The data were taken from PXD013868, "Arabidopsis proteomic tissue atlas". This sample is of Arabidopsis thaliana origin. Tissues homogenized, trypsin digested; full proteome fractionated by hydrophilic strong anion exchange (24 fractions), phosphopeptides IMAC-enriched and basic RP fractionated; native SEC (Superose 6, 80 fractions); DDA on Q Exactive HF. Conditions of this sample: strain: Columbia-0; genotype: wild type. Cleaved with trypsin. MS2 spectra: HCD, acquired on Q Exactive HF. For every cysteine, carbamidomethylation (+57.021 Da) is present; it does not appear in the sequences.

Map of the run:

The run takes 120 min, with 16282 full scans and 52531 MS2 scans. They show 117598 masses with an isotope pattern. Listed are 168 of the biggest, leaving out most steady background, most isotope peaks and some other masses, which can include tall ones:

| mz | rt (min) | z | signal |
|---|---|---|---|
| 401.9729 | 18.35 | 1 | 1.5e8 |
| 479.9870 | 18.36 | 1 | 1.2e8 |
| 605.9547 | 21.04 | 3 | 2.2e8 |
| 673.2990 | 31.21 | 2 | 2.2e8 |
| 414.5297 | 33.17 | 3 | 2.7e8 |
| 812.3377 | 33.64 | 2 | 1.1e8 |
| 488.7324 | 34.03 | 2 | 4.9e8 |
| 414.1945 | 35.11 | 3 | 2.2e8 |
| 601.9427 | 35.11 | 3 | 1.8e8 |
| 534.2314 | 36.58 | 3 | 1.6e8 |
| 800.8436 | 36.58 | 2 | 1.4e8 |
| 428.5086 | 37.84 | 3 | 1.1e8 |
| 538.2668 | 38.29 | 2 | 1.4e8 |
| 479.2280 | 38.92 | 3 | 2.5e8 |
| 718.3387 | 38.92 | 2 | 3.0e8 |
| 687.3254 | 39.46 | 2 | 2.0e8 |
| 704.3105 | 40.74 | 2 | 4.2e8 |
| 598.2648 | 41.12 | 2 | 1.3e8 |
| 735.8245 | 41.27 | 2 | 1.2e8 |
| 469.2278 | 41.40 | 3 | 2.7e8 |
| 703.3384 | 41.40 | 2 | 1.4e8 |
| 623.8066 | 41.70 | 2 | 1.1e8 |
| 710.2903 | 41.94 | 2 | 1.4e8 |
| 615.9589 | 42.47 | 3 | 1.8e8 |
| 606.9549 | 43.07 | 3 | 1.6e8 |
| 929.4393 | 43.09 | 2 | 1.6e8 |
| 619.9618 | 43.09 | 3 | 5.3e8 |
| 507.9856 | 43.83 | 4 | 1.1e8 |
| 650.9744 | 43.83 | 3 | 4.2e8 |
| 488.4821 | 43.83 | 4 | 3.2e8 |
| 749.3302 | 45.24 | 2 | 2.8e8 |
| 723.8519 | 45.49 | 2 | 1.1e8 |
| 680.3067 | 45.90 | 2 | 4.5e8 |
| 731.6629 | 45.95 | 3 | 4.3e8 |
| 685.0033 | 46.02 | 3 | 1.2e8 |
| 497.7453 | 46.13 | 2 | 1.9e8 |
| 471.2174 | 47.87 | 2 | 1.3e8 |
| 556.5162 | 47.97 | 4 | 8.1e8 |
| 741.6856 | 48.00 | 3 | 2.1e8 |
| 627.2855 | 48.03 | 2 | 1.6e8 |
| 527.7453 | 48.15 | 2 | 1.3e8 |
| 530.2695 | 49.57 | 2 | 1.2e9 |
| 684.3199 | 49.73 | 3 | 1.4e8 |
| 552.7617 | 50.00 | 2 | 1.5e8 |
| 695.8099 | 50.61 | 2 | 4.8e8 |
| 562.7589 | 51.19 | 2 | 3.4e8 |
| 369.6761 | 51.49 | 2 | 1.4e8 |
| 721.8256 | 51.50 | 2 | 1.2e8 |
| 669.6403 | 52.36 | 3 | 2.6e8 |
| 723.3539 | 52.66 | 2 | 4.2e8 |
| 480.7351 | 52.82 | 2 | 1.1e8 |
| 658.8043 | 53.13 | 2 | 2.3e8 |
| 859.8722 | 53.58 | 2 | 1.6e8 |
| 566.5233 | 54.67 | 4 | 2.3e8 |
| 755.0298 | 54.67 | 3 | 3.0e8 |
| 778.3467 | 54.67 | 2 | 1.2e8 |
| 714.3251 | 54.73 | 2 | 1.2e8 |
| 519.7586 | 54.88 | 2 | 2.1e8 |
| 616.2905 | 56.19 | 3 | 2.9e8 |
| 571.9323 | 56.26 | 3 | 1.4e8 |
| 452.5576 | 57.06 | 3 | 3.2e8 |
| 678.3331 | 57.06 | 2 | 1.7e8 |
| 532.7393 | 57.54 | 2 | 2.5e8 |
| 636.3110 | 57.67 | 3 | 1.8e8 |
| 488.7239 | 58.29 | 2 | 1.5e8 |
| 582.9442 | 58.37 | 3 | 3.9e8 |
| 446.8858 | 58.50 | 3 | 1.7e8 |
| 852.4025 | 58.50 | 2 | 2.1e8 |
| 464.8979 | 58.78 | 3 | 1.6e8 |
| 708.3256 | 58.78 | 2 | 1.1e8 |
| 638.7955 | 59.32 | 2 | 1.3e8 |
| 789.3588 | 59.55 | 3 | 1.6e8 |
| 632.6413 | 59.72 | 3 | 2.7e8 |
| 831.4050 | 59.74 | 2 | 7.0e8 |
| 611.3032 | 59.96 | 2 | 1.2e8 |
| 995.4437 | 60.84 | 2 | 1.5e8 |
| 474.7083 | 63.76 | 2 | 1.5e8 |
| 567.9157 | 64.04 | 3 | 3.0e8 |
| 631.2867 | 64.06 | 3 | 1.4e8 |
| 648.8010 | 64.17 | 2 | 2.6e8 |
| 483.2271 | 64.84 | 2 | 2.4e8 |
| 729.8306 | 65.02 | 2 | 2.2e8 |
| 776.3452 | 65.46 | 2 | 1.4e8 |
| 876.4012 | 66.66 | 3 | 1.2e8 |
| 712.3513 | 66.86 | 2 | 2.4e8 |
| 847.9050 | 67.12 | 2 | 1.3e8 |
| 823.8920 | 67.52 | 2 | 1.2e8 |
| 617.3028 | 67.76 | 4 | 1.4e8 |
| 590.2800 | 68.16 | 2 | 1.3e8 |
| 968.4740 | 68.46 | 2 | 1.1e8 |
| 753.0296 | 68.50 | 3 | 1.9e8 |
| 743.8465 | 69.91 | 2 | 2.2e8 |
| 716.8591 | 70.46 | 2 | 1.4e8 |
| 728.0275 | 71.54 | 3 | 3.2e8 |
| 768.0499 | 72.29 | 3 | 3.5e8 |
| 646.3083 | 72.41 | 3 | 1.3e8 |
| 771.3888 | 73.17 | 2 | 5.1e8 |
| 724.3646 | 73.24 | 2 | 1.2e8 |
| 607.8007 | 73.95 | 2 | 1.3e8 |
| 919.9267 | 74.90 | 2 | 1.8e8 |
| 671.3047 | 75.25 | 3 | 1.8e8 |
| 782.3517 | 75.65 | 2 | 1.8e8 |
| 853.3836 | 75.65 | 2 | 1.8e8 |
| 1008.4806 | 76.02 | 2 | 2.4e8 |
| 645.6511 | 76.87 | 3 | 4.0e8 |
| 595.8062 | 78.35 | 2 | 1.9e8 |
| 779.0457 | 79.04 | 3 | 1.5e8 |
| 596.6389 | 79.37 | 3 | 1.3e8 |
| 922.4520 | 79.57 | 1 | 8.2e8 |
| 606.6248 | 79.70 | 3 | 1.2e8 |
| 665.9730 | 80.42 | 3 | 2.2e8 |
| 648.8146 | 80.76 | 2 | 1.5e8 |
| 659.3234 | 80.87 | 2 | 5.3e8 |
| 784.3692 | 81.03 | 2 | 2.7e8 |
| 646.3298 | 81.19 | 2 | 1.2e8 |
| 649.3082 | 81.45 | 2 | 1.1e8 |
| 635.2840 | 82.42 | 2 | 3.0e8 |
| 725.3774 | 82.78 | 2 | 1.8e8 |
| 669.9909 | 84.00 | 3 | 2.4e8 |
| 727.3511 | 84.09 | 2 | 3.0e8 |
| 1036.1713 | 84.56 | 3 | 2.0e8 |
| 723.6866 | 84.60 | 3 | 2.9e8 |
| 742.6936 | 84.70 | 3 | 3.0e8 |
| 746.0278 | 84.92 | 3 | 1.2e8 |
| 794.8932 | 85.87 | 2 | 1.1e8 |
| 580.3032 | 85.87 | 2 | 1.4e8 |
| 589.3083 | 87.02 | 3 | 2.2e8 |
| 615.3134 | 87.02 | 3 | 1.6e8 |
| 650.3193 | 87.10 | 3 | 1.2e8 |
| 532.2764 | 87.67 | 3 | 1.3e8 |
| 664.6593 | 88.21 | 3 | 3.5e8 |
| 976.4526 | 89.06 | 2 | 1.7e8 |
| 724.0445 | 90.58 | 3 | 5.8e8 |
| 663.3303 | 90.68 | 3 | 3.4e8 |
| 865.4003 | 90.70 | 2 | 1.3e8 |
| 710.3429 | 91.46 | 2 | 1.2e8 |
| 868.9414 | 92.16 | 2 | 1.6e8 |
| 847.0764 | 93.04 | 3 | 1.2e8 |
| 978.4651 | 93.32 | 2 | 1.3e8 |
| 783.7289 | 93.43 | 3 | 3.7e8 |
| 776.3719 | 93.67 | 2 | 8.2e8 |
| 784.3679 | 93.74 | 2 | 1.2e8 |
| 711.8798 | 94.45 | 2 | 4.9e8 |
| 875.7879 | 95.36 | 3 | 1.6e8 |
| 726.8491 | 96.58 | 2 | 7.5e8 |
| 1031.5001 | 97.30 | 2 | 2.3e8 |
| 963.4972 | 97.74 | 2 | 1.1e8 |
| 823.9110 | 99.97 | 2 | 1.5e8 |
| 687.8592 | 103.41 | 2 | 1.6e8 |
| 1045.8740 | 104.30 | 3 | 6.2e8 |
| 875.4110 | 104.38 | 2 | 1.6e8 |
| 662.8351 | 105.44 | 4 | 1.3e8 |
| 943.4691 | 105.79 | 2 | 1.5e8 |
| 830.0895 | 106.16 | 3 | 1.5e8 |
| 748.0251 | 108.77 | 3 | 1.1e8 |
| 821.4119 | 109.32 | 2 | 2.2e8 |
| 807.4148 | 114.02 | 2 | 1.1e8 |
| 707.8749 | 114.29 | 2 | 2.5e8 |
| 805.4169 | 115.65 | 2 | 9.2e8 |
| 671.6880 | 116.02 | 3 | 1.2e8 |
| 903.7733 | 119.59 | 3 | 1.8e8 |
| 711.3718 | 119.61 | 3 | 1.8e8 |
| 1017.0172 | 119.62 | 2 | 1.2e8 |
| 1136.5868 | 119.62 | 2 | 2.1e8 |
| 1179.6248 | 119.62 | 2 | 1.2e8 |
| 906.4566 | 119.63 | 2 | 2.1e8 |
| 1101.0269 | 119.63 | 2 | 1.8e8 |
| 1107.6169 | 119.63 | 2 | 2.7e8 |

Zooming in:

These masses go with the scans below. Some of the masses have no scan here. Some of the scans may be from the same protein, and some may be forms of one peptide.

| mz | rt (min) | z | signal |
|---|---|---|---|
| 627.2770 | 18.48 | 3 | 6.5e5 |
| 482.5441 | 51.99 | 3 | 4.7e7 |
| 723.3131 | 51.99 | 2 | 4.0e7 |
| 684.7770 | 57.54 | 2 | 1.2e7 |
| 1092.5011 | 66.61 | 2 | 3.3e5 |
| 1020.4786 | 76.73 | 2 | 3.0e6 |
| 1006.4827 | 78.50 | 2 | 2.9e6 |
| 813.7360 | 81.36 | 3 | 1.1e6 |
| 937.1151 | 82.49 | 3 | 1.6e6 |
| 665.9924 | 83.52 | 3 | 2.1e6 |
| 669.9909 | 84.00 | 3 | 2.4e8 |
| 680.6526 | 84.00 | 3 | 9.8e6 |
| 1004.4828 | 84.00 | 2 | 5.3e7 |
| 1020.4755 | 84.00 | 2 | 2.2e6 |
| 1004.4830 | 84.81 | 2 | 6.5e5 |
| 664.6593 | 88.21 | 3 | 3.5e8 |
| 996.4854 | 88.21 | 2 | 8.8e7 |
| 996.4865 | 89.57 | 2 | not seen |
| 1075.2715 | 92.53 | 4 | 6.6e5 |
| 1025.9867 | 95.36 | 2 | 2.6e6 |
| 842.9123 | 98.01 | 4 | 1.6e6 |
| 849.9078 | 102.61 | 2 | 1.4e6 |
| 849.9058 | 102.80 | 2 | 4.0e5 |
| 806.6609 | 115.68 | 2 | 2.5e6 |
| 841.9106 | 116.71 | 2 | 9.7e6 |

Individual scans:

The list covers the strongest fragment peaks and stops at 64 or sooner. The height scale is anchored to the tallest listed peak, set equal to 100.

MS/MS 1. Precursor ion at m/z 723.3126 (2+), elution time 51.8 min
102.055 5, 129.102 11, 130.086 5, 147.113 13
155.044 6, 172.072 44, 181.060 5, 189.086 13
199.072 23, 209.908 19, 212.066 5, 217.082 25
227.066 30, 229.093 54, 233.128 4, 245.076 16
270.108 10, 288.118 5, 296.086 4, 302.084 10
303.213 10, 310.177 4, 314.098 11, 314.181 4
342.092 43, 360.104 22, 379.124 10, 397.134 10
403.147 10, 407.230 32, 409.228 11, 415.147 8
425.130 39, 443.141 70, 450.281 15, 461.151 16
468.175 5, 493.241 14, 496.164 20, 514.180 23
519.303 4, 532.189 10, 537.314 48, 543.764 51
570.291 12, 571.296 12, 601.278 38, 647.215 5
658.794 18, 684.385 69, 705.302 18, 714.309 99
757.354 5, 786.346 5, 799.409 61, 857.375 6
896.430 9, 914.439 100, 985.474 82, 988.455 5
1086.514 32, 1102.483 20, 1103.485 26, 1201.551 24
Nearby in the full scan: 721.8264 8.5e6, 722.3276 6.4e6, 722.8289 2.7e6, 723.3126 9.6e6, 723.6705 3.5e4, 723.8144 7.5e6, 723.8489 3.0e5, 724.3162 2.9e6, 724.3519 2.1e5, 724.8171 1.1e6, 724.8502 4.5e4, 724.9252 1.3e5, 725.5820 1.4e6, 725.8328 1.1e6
Rank 1: EDDTADDFSFRK (99%)
Source protein: Protein EMBRYO DEFECTIVE 514 (EMB514, Q8L557)
Explained peaks:
102.06  a1+
129.10  y1-H2O+
130.09  y1-NH3+
147.11  y1+
217.08  a2+
227.07  b2-H2O+
245.08  b2+
270.11  int(DTA-H2O)
288.12  int(DTA)
303.21  y2+
342.09  b3-H2O+
360.10  b3+
403.15  int(DDTA)
443.14  b4-H2O+
450.28  y3+
461.15  b4+
493.24  y8++
514.18  b5-H2O+
519.30  y4-H2O+
532.19  b5+
537.31  y4+
543.76  y9++
601.28  y10++
647.22  b6+
658.79  y11++
684.39  y5+
714.31  prec-H2O++
799.41  y6+
896.43  y7-H2O+
914.44  y7+
985.47  y8+
1086.51  y9+
1201.55  y10+

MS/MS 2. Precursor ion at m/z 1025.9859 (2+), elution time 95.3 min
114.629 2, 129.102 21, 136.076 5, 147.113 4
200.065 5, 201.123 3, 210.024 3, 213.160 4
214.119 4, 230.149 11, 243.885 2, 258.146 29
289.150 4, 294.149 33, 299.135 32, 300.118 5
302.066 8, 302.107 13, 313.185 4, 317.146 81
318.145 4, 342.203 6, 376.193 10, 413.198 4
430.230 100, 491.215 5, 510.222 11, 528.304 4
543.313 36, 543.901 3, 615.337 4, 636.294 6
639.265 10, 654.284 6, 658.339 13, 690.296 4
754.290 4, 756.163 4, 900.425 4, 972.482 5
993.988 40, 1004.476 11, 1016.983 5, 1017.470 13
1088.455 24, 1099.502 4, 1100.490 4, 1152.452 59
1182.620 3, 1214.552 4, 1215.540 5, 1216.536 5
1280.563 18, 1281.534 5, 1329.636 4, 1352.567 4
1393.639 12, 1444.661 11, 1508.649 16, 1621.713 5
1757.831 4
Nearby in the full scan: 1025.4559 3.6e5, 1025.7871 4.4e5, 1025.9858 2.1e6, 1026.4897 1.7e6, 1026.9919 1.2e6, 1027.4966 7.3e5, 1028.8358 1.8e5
Rank 1: (carb)-SSVLIDIKPWDDETDM(ox)K (90%)
Source protein: Elongation factor 1-delta 1 (At1g30230, P48006)
Explained peaks:
129.10  y1-H2O+
147.11  y1+
200.07  b2-H2O+
213.16  int(VL)
230.15  y2-CH4SO+
289.15  a3+
294.15  y2+
299.14  b3-H2O+
317.15  b3+
342.20  int(LID)
430.23  b4+
510.22  y4+
543.31  b5+
639.27  y5+
658.34  b6+
690.30  y6-CH4SO+
754.29  y6+
993.99  prec-CH4SO++
1016.98  prec-H2O++
1017.47  prec-NH3++
1088.46  y9-CH4SO+
1152.45  y9+
1329.64  y11-CH4SO+
1393.64  y11+
1444.66  y12-CH4SO+
1508.65  y12+
1757.83  b15+

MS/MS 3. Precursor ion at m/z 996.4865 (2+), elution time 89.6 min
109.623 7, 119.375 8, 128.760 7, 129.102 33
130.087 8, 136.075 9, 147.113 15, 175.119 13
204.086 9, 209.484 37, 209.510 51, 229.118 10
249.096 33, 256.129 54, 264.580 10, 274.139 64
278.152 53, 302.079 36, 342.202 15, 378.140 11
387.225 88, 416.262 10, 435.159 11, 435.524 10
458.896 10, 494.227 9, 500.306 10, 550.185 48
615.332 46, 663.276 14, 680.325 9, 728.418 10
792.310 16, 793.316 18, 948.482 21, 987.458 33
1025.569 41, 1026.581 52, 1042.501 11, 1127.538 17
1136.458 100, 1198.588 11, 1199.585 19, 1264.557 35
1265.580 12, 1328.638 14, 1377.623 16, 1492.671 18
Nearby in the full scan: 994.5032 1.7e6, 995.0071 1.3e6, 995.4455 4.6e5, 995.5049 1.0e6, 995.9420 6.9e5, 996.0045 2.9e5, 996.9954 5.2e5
Rank 1: SSVLIDIKPWDDETDMK (99%)
Source protein: Elongation factor 1-delta 1 (At1g30230, P48006)
Explained peaks:
129.10  y1-H2O+
130.09  y1-NH3+
147.11  y1+
229.12  int(ID)
256.13  b3-H2O+
274.14  b3+
278.15  y2+
342.20  int(LID)
387.23  b4+
494.23  y4+
500.31  b5+
615.33  b6+
680.33  y11-H2O++
728.42  b7+
1136.46  y9+
1264.56  y10+
1377.62  y11+
1492.67  y12+

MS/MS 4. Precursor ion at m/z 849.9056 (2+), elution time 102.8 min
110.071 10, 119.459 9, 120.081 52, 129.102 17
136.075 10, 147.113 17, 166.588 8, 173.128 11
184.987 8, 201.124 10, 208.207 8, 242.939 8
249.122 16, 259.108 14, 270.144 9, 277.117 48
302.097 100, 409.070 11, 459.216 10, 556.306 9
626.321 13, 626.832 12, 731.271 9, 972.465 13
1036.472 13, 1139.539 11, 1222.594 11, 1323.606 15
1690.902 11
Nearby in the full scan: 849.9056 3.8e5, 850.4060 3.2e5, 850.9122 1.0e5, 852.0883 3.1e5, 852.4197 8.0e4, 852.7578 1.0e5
Rank 1: EFVTSVAM(ox)FDYFVK (90%)
Source protein: Protein EMBRYO DEFECTIVE 514 (EMB514, Q8L557)
Explained peaks:
120.08  immonium F
129.10  y1-H2O+
136.08  immonium Y
147.11  y1+
173.13  int(VT-CO)
201.12  int(VT)
249.12  a2+
259.11  b2-H2O+
277.12  b2+
459.22  b4-H2O+
556.31  y4+
1036.47  y8+
1222.59  y10+
1323.61  y11+

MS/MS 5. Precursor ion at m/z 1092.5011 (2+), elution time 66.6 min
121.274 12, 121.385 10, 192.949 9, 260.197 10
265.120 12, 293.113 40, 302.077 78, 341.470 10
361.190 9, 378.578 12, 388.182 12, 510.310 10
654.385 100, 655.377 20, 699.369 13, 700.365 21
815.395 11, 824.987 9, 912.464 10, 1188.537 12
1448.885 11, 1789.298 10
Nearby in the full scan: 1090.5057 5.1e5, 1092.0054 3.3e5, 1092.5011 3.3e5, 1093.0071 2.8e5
Rank 1: EYLSSTGSGIM(ox)EEEPPEALK via the M+1 peak (90%)
Source protein: Uncharacterized protein (DL4070W, F4JKZ9)
Explained peaks:
260.20  y2+
265.12  a2+
293.11  b2+
388.18  b3-H2O+
654.39  y6+
912.46  y8+
1188.54  y10+

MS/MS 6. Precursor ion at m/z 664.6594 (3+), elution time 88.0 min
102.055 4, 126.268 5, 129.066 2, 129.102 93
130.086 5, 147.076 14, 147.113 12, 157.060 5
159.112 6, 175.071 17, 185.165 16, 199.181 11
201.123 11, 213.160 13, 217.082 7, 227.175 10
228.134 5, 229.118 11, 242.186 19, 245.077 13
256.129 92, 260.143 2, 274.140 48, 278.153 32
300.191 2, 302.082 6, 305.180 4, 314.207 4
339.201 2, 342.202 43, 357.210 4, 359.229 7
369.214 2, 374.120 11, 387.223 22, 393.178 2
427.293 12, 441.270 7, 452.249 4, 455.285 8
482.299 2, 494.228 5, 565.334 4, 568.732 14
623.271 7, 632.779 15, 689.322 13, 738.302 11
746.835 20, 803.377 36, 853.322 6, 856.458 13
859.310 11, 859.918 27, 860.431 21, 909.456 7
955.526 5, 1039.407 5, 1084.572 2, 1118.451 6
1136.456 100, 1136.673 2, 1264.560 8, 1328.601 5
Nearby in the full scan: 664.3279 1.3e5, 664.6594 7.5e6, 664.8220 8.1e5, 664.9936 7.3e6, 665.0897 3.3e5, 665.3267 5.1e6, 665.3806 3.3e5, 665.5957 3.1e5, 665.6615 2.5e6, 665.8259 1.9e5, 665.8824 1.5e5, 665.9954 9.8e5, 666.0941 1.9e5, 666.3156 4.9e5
The same neutral mass as scan 3, in a different charge state, but 2 min earlier. Recurring here: that scan's b3+, b4+, y1+, y2+, y4+, y9+ and y10+.
Rank 1: SSVLIDIKPWDDETDMK (90%) or SSVLLEVKPWDDETDMK (10%)
More than one sequence is compatible with the scan.
Source protein: Elongation factor 1-delta 1 (At1g30230, P48006)
Explained peaks (first sequence):
102.06  immonium E
129.10  y1-H2O+
130.09  y1-NH3+
147.08  a2+
147.11  y1+
157.06  b2-H2O+
175.07  b2+
185.17  int(VL-CO)
199.18  int(LI-CO)
201.12  int(ID-CO)
213.16  int(VL)
217.08  int(TD)
227.18  int(LI)
229.12  int(ID)
242.19  int(IK)
256.13  b3-H2O+
260.14  y2-H2O+
274.14  b3+
278.15  y2+
300.19  int(SVL)
342.20  int(LID)
359.23  a4+
369.21  b4-H2O+
387.22  b4+
393.18  y3+
441.27  int(VLID)
455.29  int(LIDI)
482.30  b5-H2O+
494.23  y4+
568.73  y9++
623.27  y5+
632.78  y10++
689.32  y11++
738.30  y6+
746.84  y12++
803.38  y13++
853.32  y7+
859.92  y14++
909.46  y15++
1039.41  y8+
1118.45  y9-H2O+
1136.46  y9+
1264.56  y10+
Likely co-fragmented peptide: DEEVYQLFTGK (2+, m/z 664.82): b2+ 245.08, y3+ 305.18, b3+ 374.12, y4+ 452.25, y5+ 565.33, y7+ 856.46, y8+ 955.53, y9+ 1084.57

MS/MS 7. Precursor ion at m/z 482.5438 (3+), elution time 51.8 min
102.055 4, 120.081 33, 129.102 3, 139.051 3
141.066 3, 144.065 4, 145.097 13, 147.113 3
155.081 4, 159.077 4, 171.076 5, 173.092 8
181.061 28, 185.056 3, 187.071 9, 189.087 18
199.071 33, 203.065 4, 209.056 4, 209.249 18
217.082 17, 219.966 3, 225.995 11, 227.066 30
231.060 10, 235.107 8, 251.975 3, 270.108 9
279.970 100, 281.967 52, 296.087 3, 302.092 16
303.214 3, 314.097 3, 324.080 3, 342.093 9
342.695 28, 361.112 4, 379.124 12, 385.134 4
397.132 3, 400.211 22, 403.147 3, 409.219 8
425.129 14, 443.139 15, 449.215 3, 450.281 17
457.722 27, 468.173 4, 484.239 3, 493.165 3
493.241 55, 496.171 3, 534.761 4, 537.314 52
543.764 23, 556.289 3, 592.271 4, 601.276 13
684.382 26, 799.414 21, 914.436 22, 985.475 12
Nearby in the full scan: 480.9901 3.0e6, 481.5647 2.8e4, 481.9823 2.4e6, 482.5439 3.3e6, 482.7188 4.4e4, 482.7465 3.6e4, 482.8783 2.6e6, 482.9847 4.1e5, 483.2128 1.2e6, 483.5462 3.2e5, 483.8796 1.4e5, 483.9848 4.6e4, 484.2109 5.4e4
The same neutral mass as scan 1, in a different charge state and at about the same time. Shared peaks include that scan's y4+, y5+, y6+, y7+, y8+, y8++, y9++ and y10++.
Rank 1: EDDTADDFSFRK (99%)
Source protein: Protein EMBRYO DEFECTIVE 514 (EMB514, Q8L557)
Explained peaks:
102.06  a1+
120.08  immonium F
129.10  y1-H2O+
145.10  int(TA-CO)
147.11  y1+
155.08  int(TA-H2O)
159.08  int(AD-CO)
173.09  int(TA)
187.07  int(AD)
203.07  int(DD-CO)
217.08  a2+
227.07  b2-H2O+
231.06  int(DD)
235.11  int(FS)
303.21  y2+
342.09  b3-H2O+
342.70  y5++
400.21  y6++
403.15  int(DDTA)
443.14  b4-H2O+
450.28  y3+
457.72  y7++
484.24  y8-H2O++
493.24  y8++
534.76  y9-H2O++
537.31  y4+
543.76  y9++
592.27  y10-H2O++
601.28  y10++
684.38  y5+
799.41  y6+
914.44  y7+
985.48  y8+

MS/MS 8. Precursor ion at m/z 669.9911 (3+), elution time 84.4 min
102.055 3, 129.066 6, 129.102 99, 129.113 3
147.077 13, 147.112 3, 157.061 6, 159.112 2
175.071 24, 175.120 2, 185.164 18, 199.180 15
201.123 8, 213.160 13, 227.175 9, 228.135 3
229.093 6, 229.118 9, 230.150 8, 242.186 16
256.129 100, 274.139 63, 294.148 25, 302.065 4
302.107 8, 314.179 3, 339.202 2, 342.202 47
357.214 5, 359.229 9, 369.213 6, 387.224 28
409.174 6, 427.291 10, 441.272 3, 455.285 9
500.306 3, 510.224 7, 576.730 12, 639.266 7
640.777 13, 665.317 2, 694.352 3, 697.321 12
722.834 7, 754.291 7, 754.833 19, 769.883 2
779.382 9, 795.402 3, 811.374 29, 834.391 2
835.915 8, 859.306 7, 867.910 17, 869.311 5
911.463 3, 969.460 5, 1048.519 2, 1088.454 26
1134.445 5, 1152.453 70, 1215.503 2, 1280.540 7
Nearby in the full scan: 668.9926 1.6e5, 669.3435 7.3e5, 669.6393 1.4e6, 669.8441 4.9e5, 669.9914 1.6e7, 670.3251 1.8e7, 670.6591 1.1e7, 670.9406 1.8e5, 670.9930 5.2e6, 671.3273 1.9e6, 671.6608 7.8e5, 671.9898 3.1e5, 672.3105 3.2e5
Relative to scan 3, the neutral mass is about 15.99 Da heavier. The peaks in common include that scan's b3+, b4+, b5+ and y1+. Shifted by that mass: scan 3's y2+ to 294.15, y4+ to 510.22, y9+ to 1152.45, y10+ to 1280.54.
Rank 1: SSVLIDIKPWDDETDM(ox)K (85%) or SSVLLEVKPWDDETDM(ox)K (15%)
More than one sequence is compatible with the scan.
Source protein: Elongation factor 1-delta 1 (At1g30230, P48006)
Explained peaks (first sequence):
102.06  immonium E
129.10  y1-H2O+
147.08  a2+
147.11  y1+
157.06  b2-H2O+
175.07  b2+
185.16  int(VL-CO)
199.18  int(LI-CO)
201.12  int(ID-CO)
213.16  int(VL)
227.18  int(LI)
229.12  int(ID)
230.15  y2-CH4SO+
242.19  int(IK)
256.13  b3-H2O+
274.14  b3+
294.15  y2+
342.20  int(LID)
357.21  int(DIK)
359.23  a4+
369.21  b4-H2O+
387.22  b4+
409.17  y3+
441.27  int(VLID)
455.29  int(LIDI)
500.31  b5+
510.22  y4+
576.73  y9++
639.27  y5+
640.78  y10++
665.32  y11-CH4SO++
697.32  y11++
722.83  y12-CH4SO++
754.29  y6+
754.83  y12++
811.37  y13++
835.92  y14-CH4SO++
867.91  y14++
869.31  y7+
1088.45  y9-CH4SO+
1134.45  y9-H2O+
1152.45  y9+
1280.54  y10+

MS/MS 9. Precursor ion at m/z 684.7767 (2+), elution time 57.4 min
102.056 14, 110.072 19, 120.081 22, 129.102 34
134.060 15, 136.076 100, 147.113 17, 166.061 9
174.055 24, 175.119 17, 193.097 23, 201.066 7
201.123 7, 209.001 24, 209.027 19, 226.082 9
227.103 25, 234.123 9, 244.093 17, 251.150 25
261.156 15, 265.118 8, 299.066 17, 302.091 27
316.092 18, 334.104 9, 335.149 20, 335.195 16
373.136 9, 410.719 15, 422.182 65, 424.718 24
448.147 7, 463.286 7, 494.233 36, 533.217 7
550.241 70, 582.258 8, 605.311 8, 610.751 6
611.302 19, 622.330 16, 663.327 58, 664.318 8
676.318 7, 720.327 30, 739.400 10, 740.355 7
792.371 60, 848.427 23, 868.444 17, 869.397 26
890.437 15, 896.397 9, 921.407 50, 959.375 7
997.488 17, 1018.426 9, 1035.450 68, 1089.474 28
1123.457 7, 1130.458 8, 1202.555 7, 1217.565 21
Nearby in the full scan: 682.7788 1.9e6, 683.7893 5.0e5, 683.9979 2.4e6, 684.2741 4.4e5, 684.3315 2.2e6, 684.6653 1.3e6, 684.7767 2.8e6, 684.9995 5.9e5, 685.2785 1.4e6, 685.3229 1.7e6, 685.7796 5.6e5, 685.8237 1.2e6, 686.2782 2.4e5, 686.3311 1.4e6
Rank 1: DW(diox)NEELQSCR (90%)
Source protein: Clustered mitochondria protein (FMT, F4J5S1)
Explained peaks:
102.06  immonium E
175.12  y1+
316.09  b2-H2O+
334.10  b2+
335.15  y2+
373.14  int(NEE)
422.18  y3+
448.15  b3+
533.22  y4-NH3+
550.24  y4+
663.33  y5+
792.37  y6+
921.41  y7+
1018.43  y8-NH3+
1035.45  y8+

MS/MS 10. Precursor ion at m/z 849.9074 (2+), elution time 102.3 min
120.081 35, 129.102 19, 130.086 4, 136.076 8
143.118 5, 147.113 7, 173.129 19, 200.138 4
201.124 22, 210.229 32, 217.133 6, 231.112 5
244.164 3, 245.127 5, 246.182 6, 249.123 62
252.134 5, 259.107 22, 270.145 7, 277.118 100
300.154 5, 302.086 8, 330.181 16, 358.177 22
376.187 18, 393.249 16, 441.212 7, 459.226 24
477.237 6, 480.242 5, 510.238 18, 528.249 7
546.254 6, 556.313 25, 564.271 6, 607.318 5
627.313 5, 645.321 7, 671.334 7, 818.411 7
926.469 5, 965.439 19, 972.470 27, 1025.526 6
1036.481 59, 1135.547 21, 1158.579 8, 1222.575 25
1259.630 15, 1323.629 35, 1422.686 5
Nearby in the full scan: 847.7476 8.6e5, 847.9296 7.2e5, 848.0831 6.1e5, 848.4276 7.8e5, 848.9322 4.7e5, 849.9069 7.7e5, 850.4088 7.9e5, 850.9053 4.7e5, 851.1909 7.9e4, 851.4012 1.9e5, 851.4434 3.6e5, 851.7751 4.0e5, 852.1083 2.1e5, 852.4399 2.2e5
Same precursor as scan 4. Shared peaks include scan 4's b2+, y1+, y4+, y8+, y10+ and y11+.
Rank 1: EFVTSVAM(ox)FDYFVK (99%)
Source protein: Protein EMBRYO DEFECTIVE 514 (EMB514, Q8L557)
Explained peaks:
120.08  immonium F
129.10  y1-H2O+
130.09  y1-NH3+
136.08  immonium Y
147.11  y1+
173.13  int(VT-CO)
201.12  int(VT)
246.18  y2+
249.12  a2+
259.11  b2-H2O+
277.12  b2+
358.18  b3-H2O+
376.19  b3+
393.25  y3+
459.23  b4-H2O+
477.24  b4+
510.24  y8-NH3++
546.25  b5-H2O+
556.31  y4+
564.27  b5+
645.32  b6-H2O+
671.33  y5+
818.41  y6+
965.44  y7+
1036.48  y8+
1135.55  y9+
1158.58  y10-CH4SO+
1222.58  y10+
1259.63  y11-CH4SO+
1323.63  y11+
1422.69  y12+

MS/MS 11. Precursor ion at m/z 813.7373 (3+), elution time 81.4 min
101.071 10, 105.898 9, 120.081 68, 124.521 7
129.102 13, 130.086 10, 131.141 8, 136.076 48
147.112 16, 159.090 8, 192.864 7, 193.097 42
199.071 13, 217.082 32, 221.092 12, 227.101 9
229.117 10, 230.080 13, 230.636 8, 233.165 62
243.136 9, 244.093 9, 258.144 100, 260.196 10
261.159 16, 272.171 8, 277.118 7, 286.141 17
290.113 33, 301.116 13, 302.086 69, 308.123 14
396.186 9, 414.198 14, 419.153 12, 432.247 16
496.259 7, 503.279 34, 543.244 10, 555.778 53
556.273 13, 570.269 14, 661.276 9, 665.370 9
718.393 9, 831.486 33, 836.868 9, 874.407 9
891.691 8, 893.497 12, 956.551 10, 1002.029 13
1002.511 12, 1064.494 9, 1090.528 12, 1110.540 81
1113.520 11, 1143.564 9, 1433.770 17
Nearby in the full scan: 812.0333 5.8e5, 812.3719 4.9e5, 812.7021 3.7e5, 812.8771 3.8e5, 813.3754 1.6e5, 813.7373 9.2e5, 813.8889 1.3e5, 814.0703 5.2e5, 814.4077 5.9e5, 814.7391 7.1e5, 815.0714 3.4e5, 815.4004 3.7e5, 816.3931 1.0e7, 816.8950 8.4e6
Rank 1: GYSEPTLEEPLLPEDVTHPSTK (90%)
Source protein: PQ-loop repeat family protein / transmembrane family protein (At2g41050, Q8RXY4)
Explained peaks:
129.10  y1-H2O+
130.09  y1-NH3+
136.08  immonium Y
147.11  y1+
193.10  a2+
221.09  b2+
286.14  int(PST)
290.11  b3-H2O+
308.12  b3+
419.15  b4-H2O+
432.25  y4+
555.78  y10++
1002.03  y18++
1110.54  y10+
1433.77  y13+

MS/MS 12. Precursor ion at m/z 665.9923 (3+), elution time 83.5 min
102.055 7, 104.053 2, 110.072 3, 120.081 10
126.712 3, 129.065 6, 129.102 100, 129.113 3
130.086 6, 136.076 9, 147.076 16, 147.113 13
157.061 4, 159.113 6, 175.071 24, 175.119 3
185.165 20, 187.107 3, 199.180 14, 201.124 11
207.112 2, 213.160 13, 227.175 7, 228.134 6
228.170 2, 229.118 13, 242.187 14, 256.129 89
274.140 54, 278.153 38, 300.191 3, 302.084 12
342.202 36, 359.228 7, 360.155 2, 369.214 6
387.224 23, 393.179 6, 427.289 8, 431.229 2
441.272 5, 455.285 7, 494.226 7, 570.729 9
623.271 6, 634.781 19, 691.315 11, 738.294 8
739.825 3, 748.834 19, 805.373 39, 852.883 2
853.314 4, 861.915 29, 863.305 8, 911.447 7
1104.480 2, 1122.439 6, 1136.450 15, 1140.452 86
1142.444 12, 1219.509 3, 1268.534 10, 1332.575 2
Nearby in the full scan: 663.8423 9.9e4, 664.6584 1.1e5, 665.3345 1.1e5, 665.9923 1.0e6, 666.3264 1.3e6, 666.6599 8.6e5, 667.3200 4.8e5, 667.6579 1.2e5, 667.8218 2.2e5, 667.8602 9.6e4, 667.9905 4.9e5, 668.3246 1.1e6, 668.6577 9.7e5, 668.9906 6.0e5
Against scan 3, this peptide measures about 4.00 Da heavier. The peaks in common include that scan's b3+, b4+, y1+, y2+ and y4+. Shifted by that mass: scan 3's y9+ to 1140.45, y10+ to 1268.53.
Rank 1: SSVLIDIKPW(kyn)DDETDMK (90%)
Source protein: Elongation factor 1-delta 1 (At1g30230, P48006)
Explained peaks:
102.06  immonium E
104.05  immonium M
129.10  y1-H2O+
130.09  y1-NH3+
147.08  a2+
147.11  y1+
157.06  b2-H2O+
159.11  int(SV-CO)
175.07  b2+
185.17  int(VL-CO)
187.11  int(SV)
199.18  int(LI-CO)
201.12  int(ID-CO)
213.16  int(VL)
227.18  int(LI)
229.12  int(ID)
242.19  int(IK)
256.13  b3-H2O+
274.14  b3+
278.15  y2+
300.19  int(SVL)
342.20  int(LID)
359.23  a4+
369.21  b4-H2O+
387.22  b4+
393.18  y3+
441.27  int(VLID)
455.29  int(LIDI)
494.23  y4+
570.73  y9++
623.27  y5+
634.78  y10++
691.32  y11++
738.29  y6+
739.83  y12-H2O++
748.83  y12++
805.37  y13++
861.92  y14++
911.45  y15++
1122.44  y9-H2O+
1140.45  y9+
1268.53  y10+

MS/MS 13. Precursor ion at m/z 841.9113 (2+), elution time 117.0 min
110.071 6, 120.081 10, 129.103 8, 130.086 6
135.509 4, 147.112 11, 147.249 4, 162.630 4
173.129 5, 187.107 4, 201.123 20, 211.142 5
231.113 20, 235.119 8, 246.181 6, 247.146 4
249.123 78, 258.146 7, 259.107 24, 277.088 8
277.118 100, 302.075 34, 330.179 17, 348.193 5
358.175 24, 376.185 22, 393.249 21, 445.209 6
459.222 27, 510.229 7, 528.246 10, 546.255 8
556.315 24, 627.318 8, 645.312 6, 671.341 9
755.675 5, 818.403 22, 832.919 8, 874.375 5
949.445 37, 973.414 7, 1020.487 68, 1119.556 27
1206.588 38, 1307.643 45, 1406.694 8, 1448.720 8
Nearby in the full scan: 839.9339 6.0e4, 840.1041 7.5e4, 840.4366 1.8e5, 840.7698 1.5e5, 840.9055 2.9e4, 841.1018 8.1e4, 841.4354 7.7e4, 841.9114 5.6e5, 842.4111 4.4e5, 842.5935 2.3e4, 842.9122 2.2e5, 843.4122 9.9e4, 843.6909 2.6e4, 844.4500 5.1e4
Relative to scan 4, the neutral mass is about 15.99 Da lighter. The peaks in common include that scan's b2+, y1+ and y4+. Shifted by that mass: that scan's y8+ to 1020.49, y10+ to 1206.59, y11+ to 1307.64.
Rank 1: EFVTSVAMFDYFVK (99%)
Source protein: Protein EMBRYO DEFECTIVE 514 (EMB514, Q8L557)
Explained peaks:
120.08  immonium F
129.10  y1-H2O+
130.09  y1-NH3+
147.11  y1+
173.13  int(VT-CO)
187.11  int(SV)
201.12  int(VT)
246.18  y2+
247.15  int(FV)
249.12  a2+
258.15  int(SVA)
259.11  b2-H2O+
277.12  b2+
348.19  a3+
358.18  b3-H2O+
376.19  b3+
393.25  y3+
459.22  b4-H2O+
546.26  b5-H2O+
556.32  y4+
671.34  y5+
818.40  y6+
949.45  y7+
1020.49  y8+
1119.56  y9+
1206.59  y10+
1307.64  y11+
1406.69  y12+

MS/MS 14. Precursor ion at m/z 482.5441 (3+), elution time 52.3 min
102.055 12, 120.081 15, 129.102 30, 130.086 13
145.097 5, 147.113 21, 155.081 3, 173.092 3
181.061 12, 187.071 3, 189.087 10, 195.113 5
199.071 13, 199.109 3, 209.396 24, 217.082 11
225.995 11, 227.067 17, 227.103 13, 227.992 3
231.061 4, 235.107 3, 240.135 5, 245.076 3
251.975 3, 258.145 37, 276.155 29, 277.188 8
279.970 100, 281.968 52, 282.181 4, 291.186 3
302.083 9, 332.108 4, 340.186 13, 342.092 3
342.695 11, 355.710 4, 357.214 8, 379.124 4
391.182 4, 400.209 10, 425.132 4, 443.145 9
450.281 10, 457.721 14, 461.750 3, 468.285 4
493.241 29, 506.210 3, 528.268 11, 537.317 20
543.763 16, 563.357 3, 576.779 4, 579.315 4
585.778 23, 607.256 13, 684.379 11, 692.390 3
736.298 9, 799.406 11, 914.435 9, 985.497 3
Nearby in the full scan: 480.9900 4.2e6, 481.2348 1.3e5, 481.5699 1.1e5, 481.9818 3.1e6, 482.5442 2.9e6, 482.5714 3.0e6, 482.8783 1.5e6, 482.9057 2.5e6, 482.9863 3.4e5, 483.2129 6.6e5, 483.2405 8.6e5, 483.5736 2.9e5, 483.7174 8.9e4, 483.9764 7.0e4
The same neutral mass as scan 1, at another charge and at about the same time. The peaks in common include scan 1's y1+, y3+, y4+, y5+, y6+, y7+, y8++ and y9++.
Rank 1: EDDTADDFSFRK (99%)
Source protein: Protein EMBRYO DEFECTIVE 514 (EMB514, Q8L557)
Explained peaks:
102.06  a1+
120.08  immonium F
129.10  y1-H2O+
130.09  y1-NH3+
147.11  y1+
217.08  a2+
227.07  b2-H2O+
245.08  b2+
332.11  a3+
342.09  b3-H2O+
342.70  y5++
400.21  y6++
443.15  b4-H2O+
450.28  y3+
457.72  y7++
493.24  y8++
537.32  y4+
543.76  y9++
684.38  y5+
799.41  y6+
914.44  y7+

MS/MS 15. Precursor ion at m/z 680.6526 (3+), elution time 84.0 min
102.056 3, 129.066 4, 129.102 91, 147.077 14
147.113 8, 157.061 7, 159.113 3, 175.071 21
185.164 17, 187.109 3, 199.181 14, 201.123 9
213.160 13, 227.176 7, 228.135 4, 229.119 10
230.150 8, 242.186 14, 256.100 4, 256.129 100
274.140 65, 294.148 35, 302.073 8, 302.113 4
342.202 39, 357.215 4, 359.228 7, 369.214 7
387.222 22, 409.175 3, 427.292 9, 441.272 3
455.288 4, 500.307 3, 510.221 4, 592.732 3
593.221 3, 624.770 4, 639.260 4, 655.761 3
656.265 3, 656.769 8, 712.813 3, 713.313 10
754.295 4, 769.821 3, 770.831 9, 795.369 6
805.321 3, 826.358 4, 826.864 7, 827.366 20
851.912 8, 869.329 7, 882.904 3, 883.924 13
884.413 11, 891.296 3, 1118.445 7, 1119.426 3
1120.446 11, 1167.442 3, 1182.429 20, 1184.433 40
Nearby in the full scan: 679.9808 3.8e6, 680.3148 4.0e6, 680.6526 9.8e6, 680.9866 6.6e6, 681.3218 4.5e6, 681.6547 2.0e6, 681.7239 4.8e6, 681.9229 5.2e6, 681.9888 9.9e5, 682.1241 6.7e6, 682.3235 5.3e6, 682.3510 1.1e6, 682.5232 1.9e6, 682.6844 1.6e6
Against scan 8, the neutral mass is about 31.98 Da heavier. Recurring here: that scan's b5+, y1+, y2+, y3+, y4+, y5+, y6+ and y7+. Moved by the same mass, divided by the ion's charge: that scan's y9+ to 1184.43, y9++ to 592.73, y10++ to 656.77, y11++ to 713.31, y12++ to 770.83.
Rank 1: SSVLIDIKPW(diox)DDETDM(ox)K (90%)
Source protein: Elongation factor 1-delta 1 (At1g30230, P48006)
Explained peaks:
102.06  immonium E
129.10  y1-H2O+
147.08  a2+
147.11  y1+
157.06  b2-H2O+
159.11  int(SV-CO)
175.07  b2+
185.16  int(VL-CO)
187.11  int(SV)
199.18  int(LI-CO)
201.12  int(ID-CO)
213.16  int(VL)
227.18  int(LI)
229.12  int(ID)
230.15  y2-CH4SO+
242.19  int(IK)
256.13  b3-H2O+
274.14  b3+
294.15  y2+
342.20  int(LID)
357.22  int(DIK)
359.23  a4+
369.21  b4-H2O+
387.22  b4+
409.18  y3+
441.27  int(VLID)
455.29  int(LIDI)
500.31  b5+
510.22  y4+
592.73  y9++
624.77  y10-CH4SO++
639.26  y5+
656.77  y10++
713.31  y11++
754.30  y6+
770.83  y12++
795.37  y13-CH4SO++
805.32  y7-CH4SO+
827.37  y13++
851.91  y14-CH4SO++
869.33  y7+
883.92  y14++
1120.45  y9-CH4SO+
1184.43  y9+

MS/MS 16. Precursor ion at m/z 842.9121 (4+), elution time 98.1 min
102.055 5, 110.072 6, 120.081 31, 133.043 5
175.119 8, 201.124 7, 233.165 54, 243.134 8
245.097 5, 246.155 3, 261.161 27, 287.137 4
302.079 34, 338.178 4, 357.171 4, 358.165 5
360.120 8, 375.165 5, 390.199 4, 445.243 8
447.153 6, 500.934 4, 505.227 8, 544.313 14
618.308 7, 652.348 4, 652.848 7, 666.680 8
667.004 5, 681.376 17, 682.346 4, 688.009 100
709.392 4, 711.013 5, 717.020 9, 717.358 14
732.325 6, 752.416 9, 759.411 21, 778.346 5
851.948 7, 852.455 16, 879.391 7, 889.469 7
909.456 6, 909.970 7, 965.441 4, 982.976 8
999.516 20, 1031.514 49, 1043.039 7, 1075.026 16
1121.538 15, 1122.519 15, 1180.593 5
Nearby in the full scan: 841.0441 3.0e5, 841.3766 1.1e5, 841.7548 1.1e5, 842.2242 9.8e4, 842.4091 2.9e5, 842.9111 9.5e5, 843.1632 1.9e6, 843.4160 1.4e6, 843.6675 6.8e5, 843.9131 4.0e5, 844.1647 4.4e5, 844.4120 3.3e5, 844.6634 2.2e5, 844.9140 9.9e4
Rank 1: FIEDLCTLEVSPM(ox)DGQTLTEALHAHGVNVR (99%)
Source protein: Clustered mitochondria protein (FMT, F4J5S1)
Explained peaks:
102.06  immonium E
110.07  immonium H
120.08  immonium F
133.04  immonium C(cam)
175.12  y1+
233.17  a2+
243.13  int(IE)
245.10  int(PM(ox))
261.16  b2+
287.14  int(GQT)
360.12  int(PM(ox)D)
390.20  b3+
445.24  y8++
447.15  int(SPM(ox)D)
505.23  b4+
544.31  y5+
618.31  b5+
652.35  y12++
681.38  y6+
688.01  y19+++
717.02  y20+++
717.36  y20+++ isotope
752.42  y7+
759.41  y14++
778.35  b6+
851.95  y16++
879.39  b7+
889.47  y8+
909.46  y17++
982.98  y18++
999.52  y19-CH4SO++
1031.51  y19++
1075.03  y20++
1121.54  b9+

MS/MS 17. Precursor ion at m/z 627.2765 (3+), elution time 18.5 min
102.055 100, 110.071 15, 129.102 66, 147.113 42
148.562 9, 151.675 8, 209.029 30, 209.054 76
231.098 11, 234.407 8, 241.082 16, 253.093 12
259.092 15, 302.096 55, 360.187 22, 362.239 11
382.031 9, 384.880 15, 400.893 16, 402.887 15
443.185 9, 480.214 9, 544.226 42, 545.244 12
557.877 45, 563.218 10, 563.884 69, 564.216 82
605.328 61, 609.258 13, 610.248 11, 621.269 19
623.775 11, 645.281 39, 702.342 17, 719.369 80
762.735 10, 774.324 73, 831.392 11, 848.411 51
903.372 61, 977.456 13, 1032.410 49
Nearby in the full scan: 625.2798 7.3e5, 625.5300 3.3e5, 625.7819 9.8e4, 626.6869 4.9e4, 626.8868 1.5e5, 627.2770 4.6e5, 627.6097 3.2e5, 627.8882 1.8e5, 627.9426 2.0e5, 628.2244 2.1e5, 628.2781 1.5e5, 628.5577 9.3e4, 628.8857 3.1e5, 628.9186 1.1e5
Rank 1: EREETEEEENGGESKK (98%)
Source protein: Protein EMBRYO DEFECTIVE 514 (EMB514, Q8L557)
Explained peaks:
102.06  a1+
129.10  y1-H2O+
147.11  y1+
231.10  int(ET)
241.08  int(EE-H2O)
259.09  int(EE)
360.19  y7++
362.24  y3+
443.19  b7-H2O++
545.24  y10-NH3++
605.33  y6+
609.26  y11-H2O++
621.27  prec-H2O+++
645.28  b5+
702.34  y7-NH3+
719.37  y7+
774.32  b6+
831.39  y8-NH3+
848.41  y8+
903.37  b7+
977.46  y9+
1032.41  b8+

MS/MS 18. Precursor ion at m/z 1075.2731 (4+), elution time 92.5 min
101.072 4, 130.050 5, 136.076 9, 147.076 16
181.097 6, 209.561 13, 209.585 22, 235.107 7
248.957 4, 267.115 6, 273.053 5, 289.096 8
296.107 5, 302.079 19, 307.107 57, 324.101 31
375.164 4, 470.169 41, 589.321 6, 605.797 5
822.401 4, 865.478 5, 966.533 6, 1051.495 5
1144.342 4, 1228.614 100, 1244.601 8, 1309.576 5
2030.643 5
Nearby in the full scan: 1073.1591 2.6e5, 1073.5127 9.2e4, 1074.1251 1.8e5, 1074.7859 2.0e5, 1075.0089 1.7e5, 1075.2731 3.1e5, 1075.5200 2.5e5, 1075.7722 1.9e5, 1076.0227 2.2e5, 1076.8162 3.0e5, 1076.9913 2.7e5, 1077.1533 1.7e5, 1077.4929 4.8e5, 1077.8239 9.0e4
Rank 1: not identified

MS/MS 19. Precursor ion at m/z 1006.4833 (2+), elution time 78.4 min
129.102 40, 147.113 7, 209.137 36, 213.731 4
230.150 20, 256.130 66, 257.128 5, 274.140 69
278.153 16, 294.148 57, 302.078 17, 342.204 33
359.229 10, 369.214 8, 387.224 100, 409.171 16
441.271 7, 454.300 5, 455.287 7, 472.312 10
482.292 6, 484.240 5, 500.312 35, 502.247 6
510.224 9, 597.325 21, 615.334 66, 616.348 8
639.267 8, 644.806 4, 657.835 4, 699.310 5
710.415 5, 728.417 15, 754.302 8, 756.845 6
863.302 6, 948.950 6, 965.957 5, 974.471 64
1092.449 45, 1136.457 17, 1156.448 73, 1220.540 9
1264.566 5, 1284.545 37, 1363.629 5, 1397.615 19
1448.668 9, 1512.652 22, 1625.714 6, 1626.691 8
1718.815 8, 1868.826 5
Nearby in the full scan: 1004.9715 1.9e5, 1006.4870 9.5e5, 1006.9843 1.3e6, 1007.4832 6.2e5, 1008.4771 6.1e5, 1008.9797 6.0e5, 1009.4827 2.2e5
Against scan 8, this peptide measures about 4.00 Da heavier. Shared peaks include that scan's b4+, b5+, y1+, y2+, y3+, y4+, y5+ and y6+. Shifted by that mass, divided by the ion's charge: that scan's y9+ to 1156.45, y10+ to 1284.55, y11++ to 699.31.
Rank 1: SSVLIDIKPW(kyn)DDETDM(ox)K (85%)
Source protein: Elongation factor 1-delta 1 (At1g30230, P48006)
Explained peaks:
129.10  y1-H2O+
147.11  y1+
230.15  y2-CH4SO+
256.13  b3-H2O+
274.14  b3+
294.15  y2+
342.20  int(LID)
359.23  a4+
369.21  b4-H2O+
387.22  b4+
409.17  y3+
441.27  int(VLID)
455.29  int(LIDI)
472.31  a5+
482.29  b5-H2O+
500.31  b5+
510.22  y4+
597.33  b6-H2O+
615.33  b6+
639.27  y5+
699.31  y11++
710.42  b7-H2O+
728.42  b7+
754.30  y6+
1092.45  y9-CH4SO+
1156.45  y9+
1220.54  y10-CH4SO+
1284.55  y10+
1397.62  y11+
1512.65  y12+
1718.82  b15+

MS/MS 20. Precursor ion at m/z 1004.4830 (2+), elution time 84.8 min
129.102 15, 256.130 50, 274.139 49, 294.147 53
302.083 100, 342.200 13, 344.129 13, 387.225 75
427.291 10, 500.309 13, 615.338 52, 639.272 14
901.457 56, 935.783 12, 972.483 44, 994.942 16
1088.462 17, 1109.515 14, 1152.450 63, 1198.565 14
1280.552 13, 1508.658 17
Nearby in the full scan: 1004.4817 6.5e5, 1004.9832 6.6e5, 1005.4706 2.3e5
Same neutral mass as scan 8, at another charge and at about the same time. Shared peaks include scan 8's b3+, b4+, b5+, y2+, y5+, y9+ and y10+.
Rank 1: SSVLIDIKPWDDETDM(ox)K (90%) or SSVLLEVKPWDDETDM(ox)K (10%)
More than one sequence is compatible with the scan.
Source protein: Elongation factor 1-delta 1 (At1g30230, P48006)
Explained peaks (first sequence):
129.10  y1-H2O+
256.13  b3-H2O+
274.14  b3+
294.15  y2+
342.20  int(LID)
387.23  b4+
500.31  b5+
615.34  b6+
639.27  y5+
972.48  prec-CH4SO++
1152.45  y9+
1280.55  y10+
1508.66  y12+

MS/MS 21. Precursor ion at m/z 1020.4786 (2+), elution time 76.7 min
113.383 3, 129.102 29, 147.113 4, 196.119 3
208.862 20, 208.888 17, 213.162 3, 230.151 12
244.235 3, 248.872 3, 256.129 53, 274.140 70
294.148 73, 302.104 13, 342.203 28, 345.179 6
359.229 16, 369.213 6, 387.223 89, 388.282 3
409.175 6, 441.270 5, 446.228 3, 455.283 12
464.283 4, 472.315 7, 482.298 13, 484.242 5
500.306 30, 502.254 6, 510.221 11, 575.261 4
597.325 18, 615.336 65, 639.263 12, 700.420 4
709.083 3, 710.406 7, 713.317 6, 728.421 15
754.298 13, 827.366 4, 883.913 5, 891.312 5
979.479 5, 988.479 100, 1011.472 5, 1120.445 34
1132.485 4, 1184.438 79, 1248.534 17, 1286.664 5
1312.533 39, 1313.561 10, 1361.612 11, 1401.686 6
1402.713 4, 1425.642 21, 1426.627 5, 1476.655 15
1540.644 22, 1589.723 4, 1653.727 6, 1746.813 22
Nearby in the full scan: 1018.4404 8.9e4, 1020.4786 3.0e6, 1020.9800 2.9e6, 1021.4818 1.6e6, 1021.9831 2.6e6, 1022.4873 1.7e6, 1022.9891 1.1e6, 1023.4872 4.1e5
Same neutral mass as scan 15, in a different charge state, but 7 min earlier. Recurring here: scan 15's y3+, y4+, y5+, y6+, y9+, y11++, y13++ and y14++.
Rank 1: SSVLIDIKPW(diox)DDETDM(ox)K (85%)
Source protein: Elongation factor 1-delta 1 (At1g30230, P48006)
Explained peaks:
129.10  y1-H2O+
147.11  y1+
213.16  int(VL)
230.15  y2-CH4SO+
256.13  b3-H2O+
274.14  b3+
294.15  y2+
342.20  int(LID)
345.18  y3-CH4SO+
359.23  a4+
369.21  b4-H2O+
387.22  b4+
409.18  y3+
441.27  int(VLID)
446.23  y4-CH4SO+
455.28  int(LIDI)
472.32  a5+
482.30  b5-H2O+
500.31  b5+
510.22  y4+
597.33  b6-H2O+
615.34  b6+
639.26  y5+
700.42  a7+
710.41  b7-H2O+
713.32  y11++
728.42  b7+
754.30  y6+
827.37  y13++
883.91  y14++
988.48  prec-CH4SO++
1011.47  prec-H2O++
1120.45  y9-CH4SO+
1184.44  y9+
1248.53  y10-CH4SO+
1286.66  b11+
1312.53  y10+
1401.69  b12+
1425.64  y11+
1476.66  y12-CH4SO+
1540.64  y12+
1589.72  y13-CH4SO+
1653.73  y13+
1746.81  b15+

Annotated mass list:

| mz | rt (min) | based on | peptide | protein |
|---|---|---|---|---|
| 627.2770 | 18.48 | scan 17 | EREETEEEENGGESKK | EMB514 |
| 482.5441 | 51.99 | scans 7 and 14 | EDDTADDFSFRK | EMB514 |
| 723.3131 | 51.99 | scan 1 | EDDTADDFSFRK | EMB514 |
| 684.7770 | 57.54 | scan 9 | DW(diox)NEELQSCR | FMT |
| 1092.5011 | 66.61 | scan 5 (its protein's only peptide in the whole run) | EYLSSTGSGIM(ox)EEEPPEALK via the M+1 peak | Uncharacterized protein (F4JKZ9) (rests on one peptide) |
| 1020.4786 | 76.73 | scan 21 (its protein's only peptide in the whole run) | SSVLIDIKPW(diox)DDETDM(ox)K | At1g30230 (rests on one peptide) |
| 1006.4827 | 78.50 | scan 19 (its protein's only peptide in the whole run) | SSVLIDIKPW(kyn)DDETDM(ox)K | At1g30230 (rests on one peptide) |
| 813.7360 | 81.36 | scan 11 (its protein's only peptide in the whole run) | GYSEPTLEEPLLPEDVTHPSTK | PQ-loop repeat family protein / transmembrane family protein (Q8RXY4) (rests on one peptide) |
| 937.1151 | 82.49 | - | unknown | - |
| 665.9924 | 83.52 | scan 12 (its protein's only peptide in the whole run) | SSVLIDIKPW(kyn)DDETDMK | At1g30230 (rests on one peptide) |
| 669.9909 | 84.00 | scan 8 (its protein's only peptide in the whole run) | SSVLIDIKPWDDETDM(ox)K | At1g30230 (rests on one peptide) |
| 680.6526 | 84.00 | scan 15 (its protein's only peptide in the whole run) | SSVLIDIKPW(diox)DDETDM(ox)K | At1g30230 (rests on one peptide) |
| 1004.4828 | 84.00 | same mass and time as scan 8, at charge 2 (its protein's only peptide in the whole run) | SSVLIDIKPWDDETDM(ox)K | At1g30230 (rests on one peptide) |
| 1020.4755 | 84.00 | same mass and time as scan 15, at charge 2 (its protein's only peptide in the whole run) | SSVLIDIKPW(diox)DDETDM(ox)K | At1g30230 (rests on one peptide) |
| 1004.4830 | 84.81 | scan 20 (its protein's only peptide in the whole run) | SSVLIDIKPWDDETDM(ox)K | At1g30230 (rests on one peptide) |
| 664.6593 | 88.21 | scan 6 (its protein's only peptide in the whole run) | SSVLIDIKPWDDETDMK | At1g30230 (rests on one peptide) |
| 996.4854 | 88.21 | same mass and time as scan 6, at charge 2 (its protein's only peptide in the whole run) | SSVLIDIKPWDDETDMK | At1g30230 (rests on one peptide) |
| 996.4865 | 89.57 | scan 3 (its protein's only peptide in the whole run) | SSVLIDIKPWDDETDMK | At1g30230 (rests on one peptide) |
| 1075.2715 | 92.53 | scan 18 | unknown | - |
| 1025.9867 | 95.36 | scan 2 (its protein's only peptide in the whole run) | (carb)-SSVLIDIKPWDDETDM(ox)K | At1g30230 (rests on one peptide) |
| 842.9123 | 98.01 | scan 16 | FIEDLCTLEVSPM(ox)DGQTLTEALHAHGVNVR | FMT |
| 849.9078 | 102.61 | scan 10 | EFVTSVAM(ox)FDYFVK | EMB514 |
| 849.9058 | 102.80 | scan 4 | EFVTSVAM(ox)FDYFVK | EMB514 |
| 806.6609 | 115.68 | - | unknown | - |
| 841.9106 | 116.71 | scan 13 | EFVTSVAMFDYFVK | EMB514 |

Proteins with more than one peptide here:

- Scans 1, 4, 7, 10, 13, 14 and 17: 3 peptides of Protein EMBRYO DEFECTIVE 514 (EMB514, Q8L557). These scans cover residues 40-55, 73-86 and 145-156 of its 202 residues.
- Scans 9 and 16: 2 peptides of Clustered mitochondria protein (FMT, F4J5S1). These scans cover residues 411-420 and 805-834 of its 1407 residues.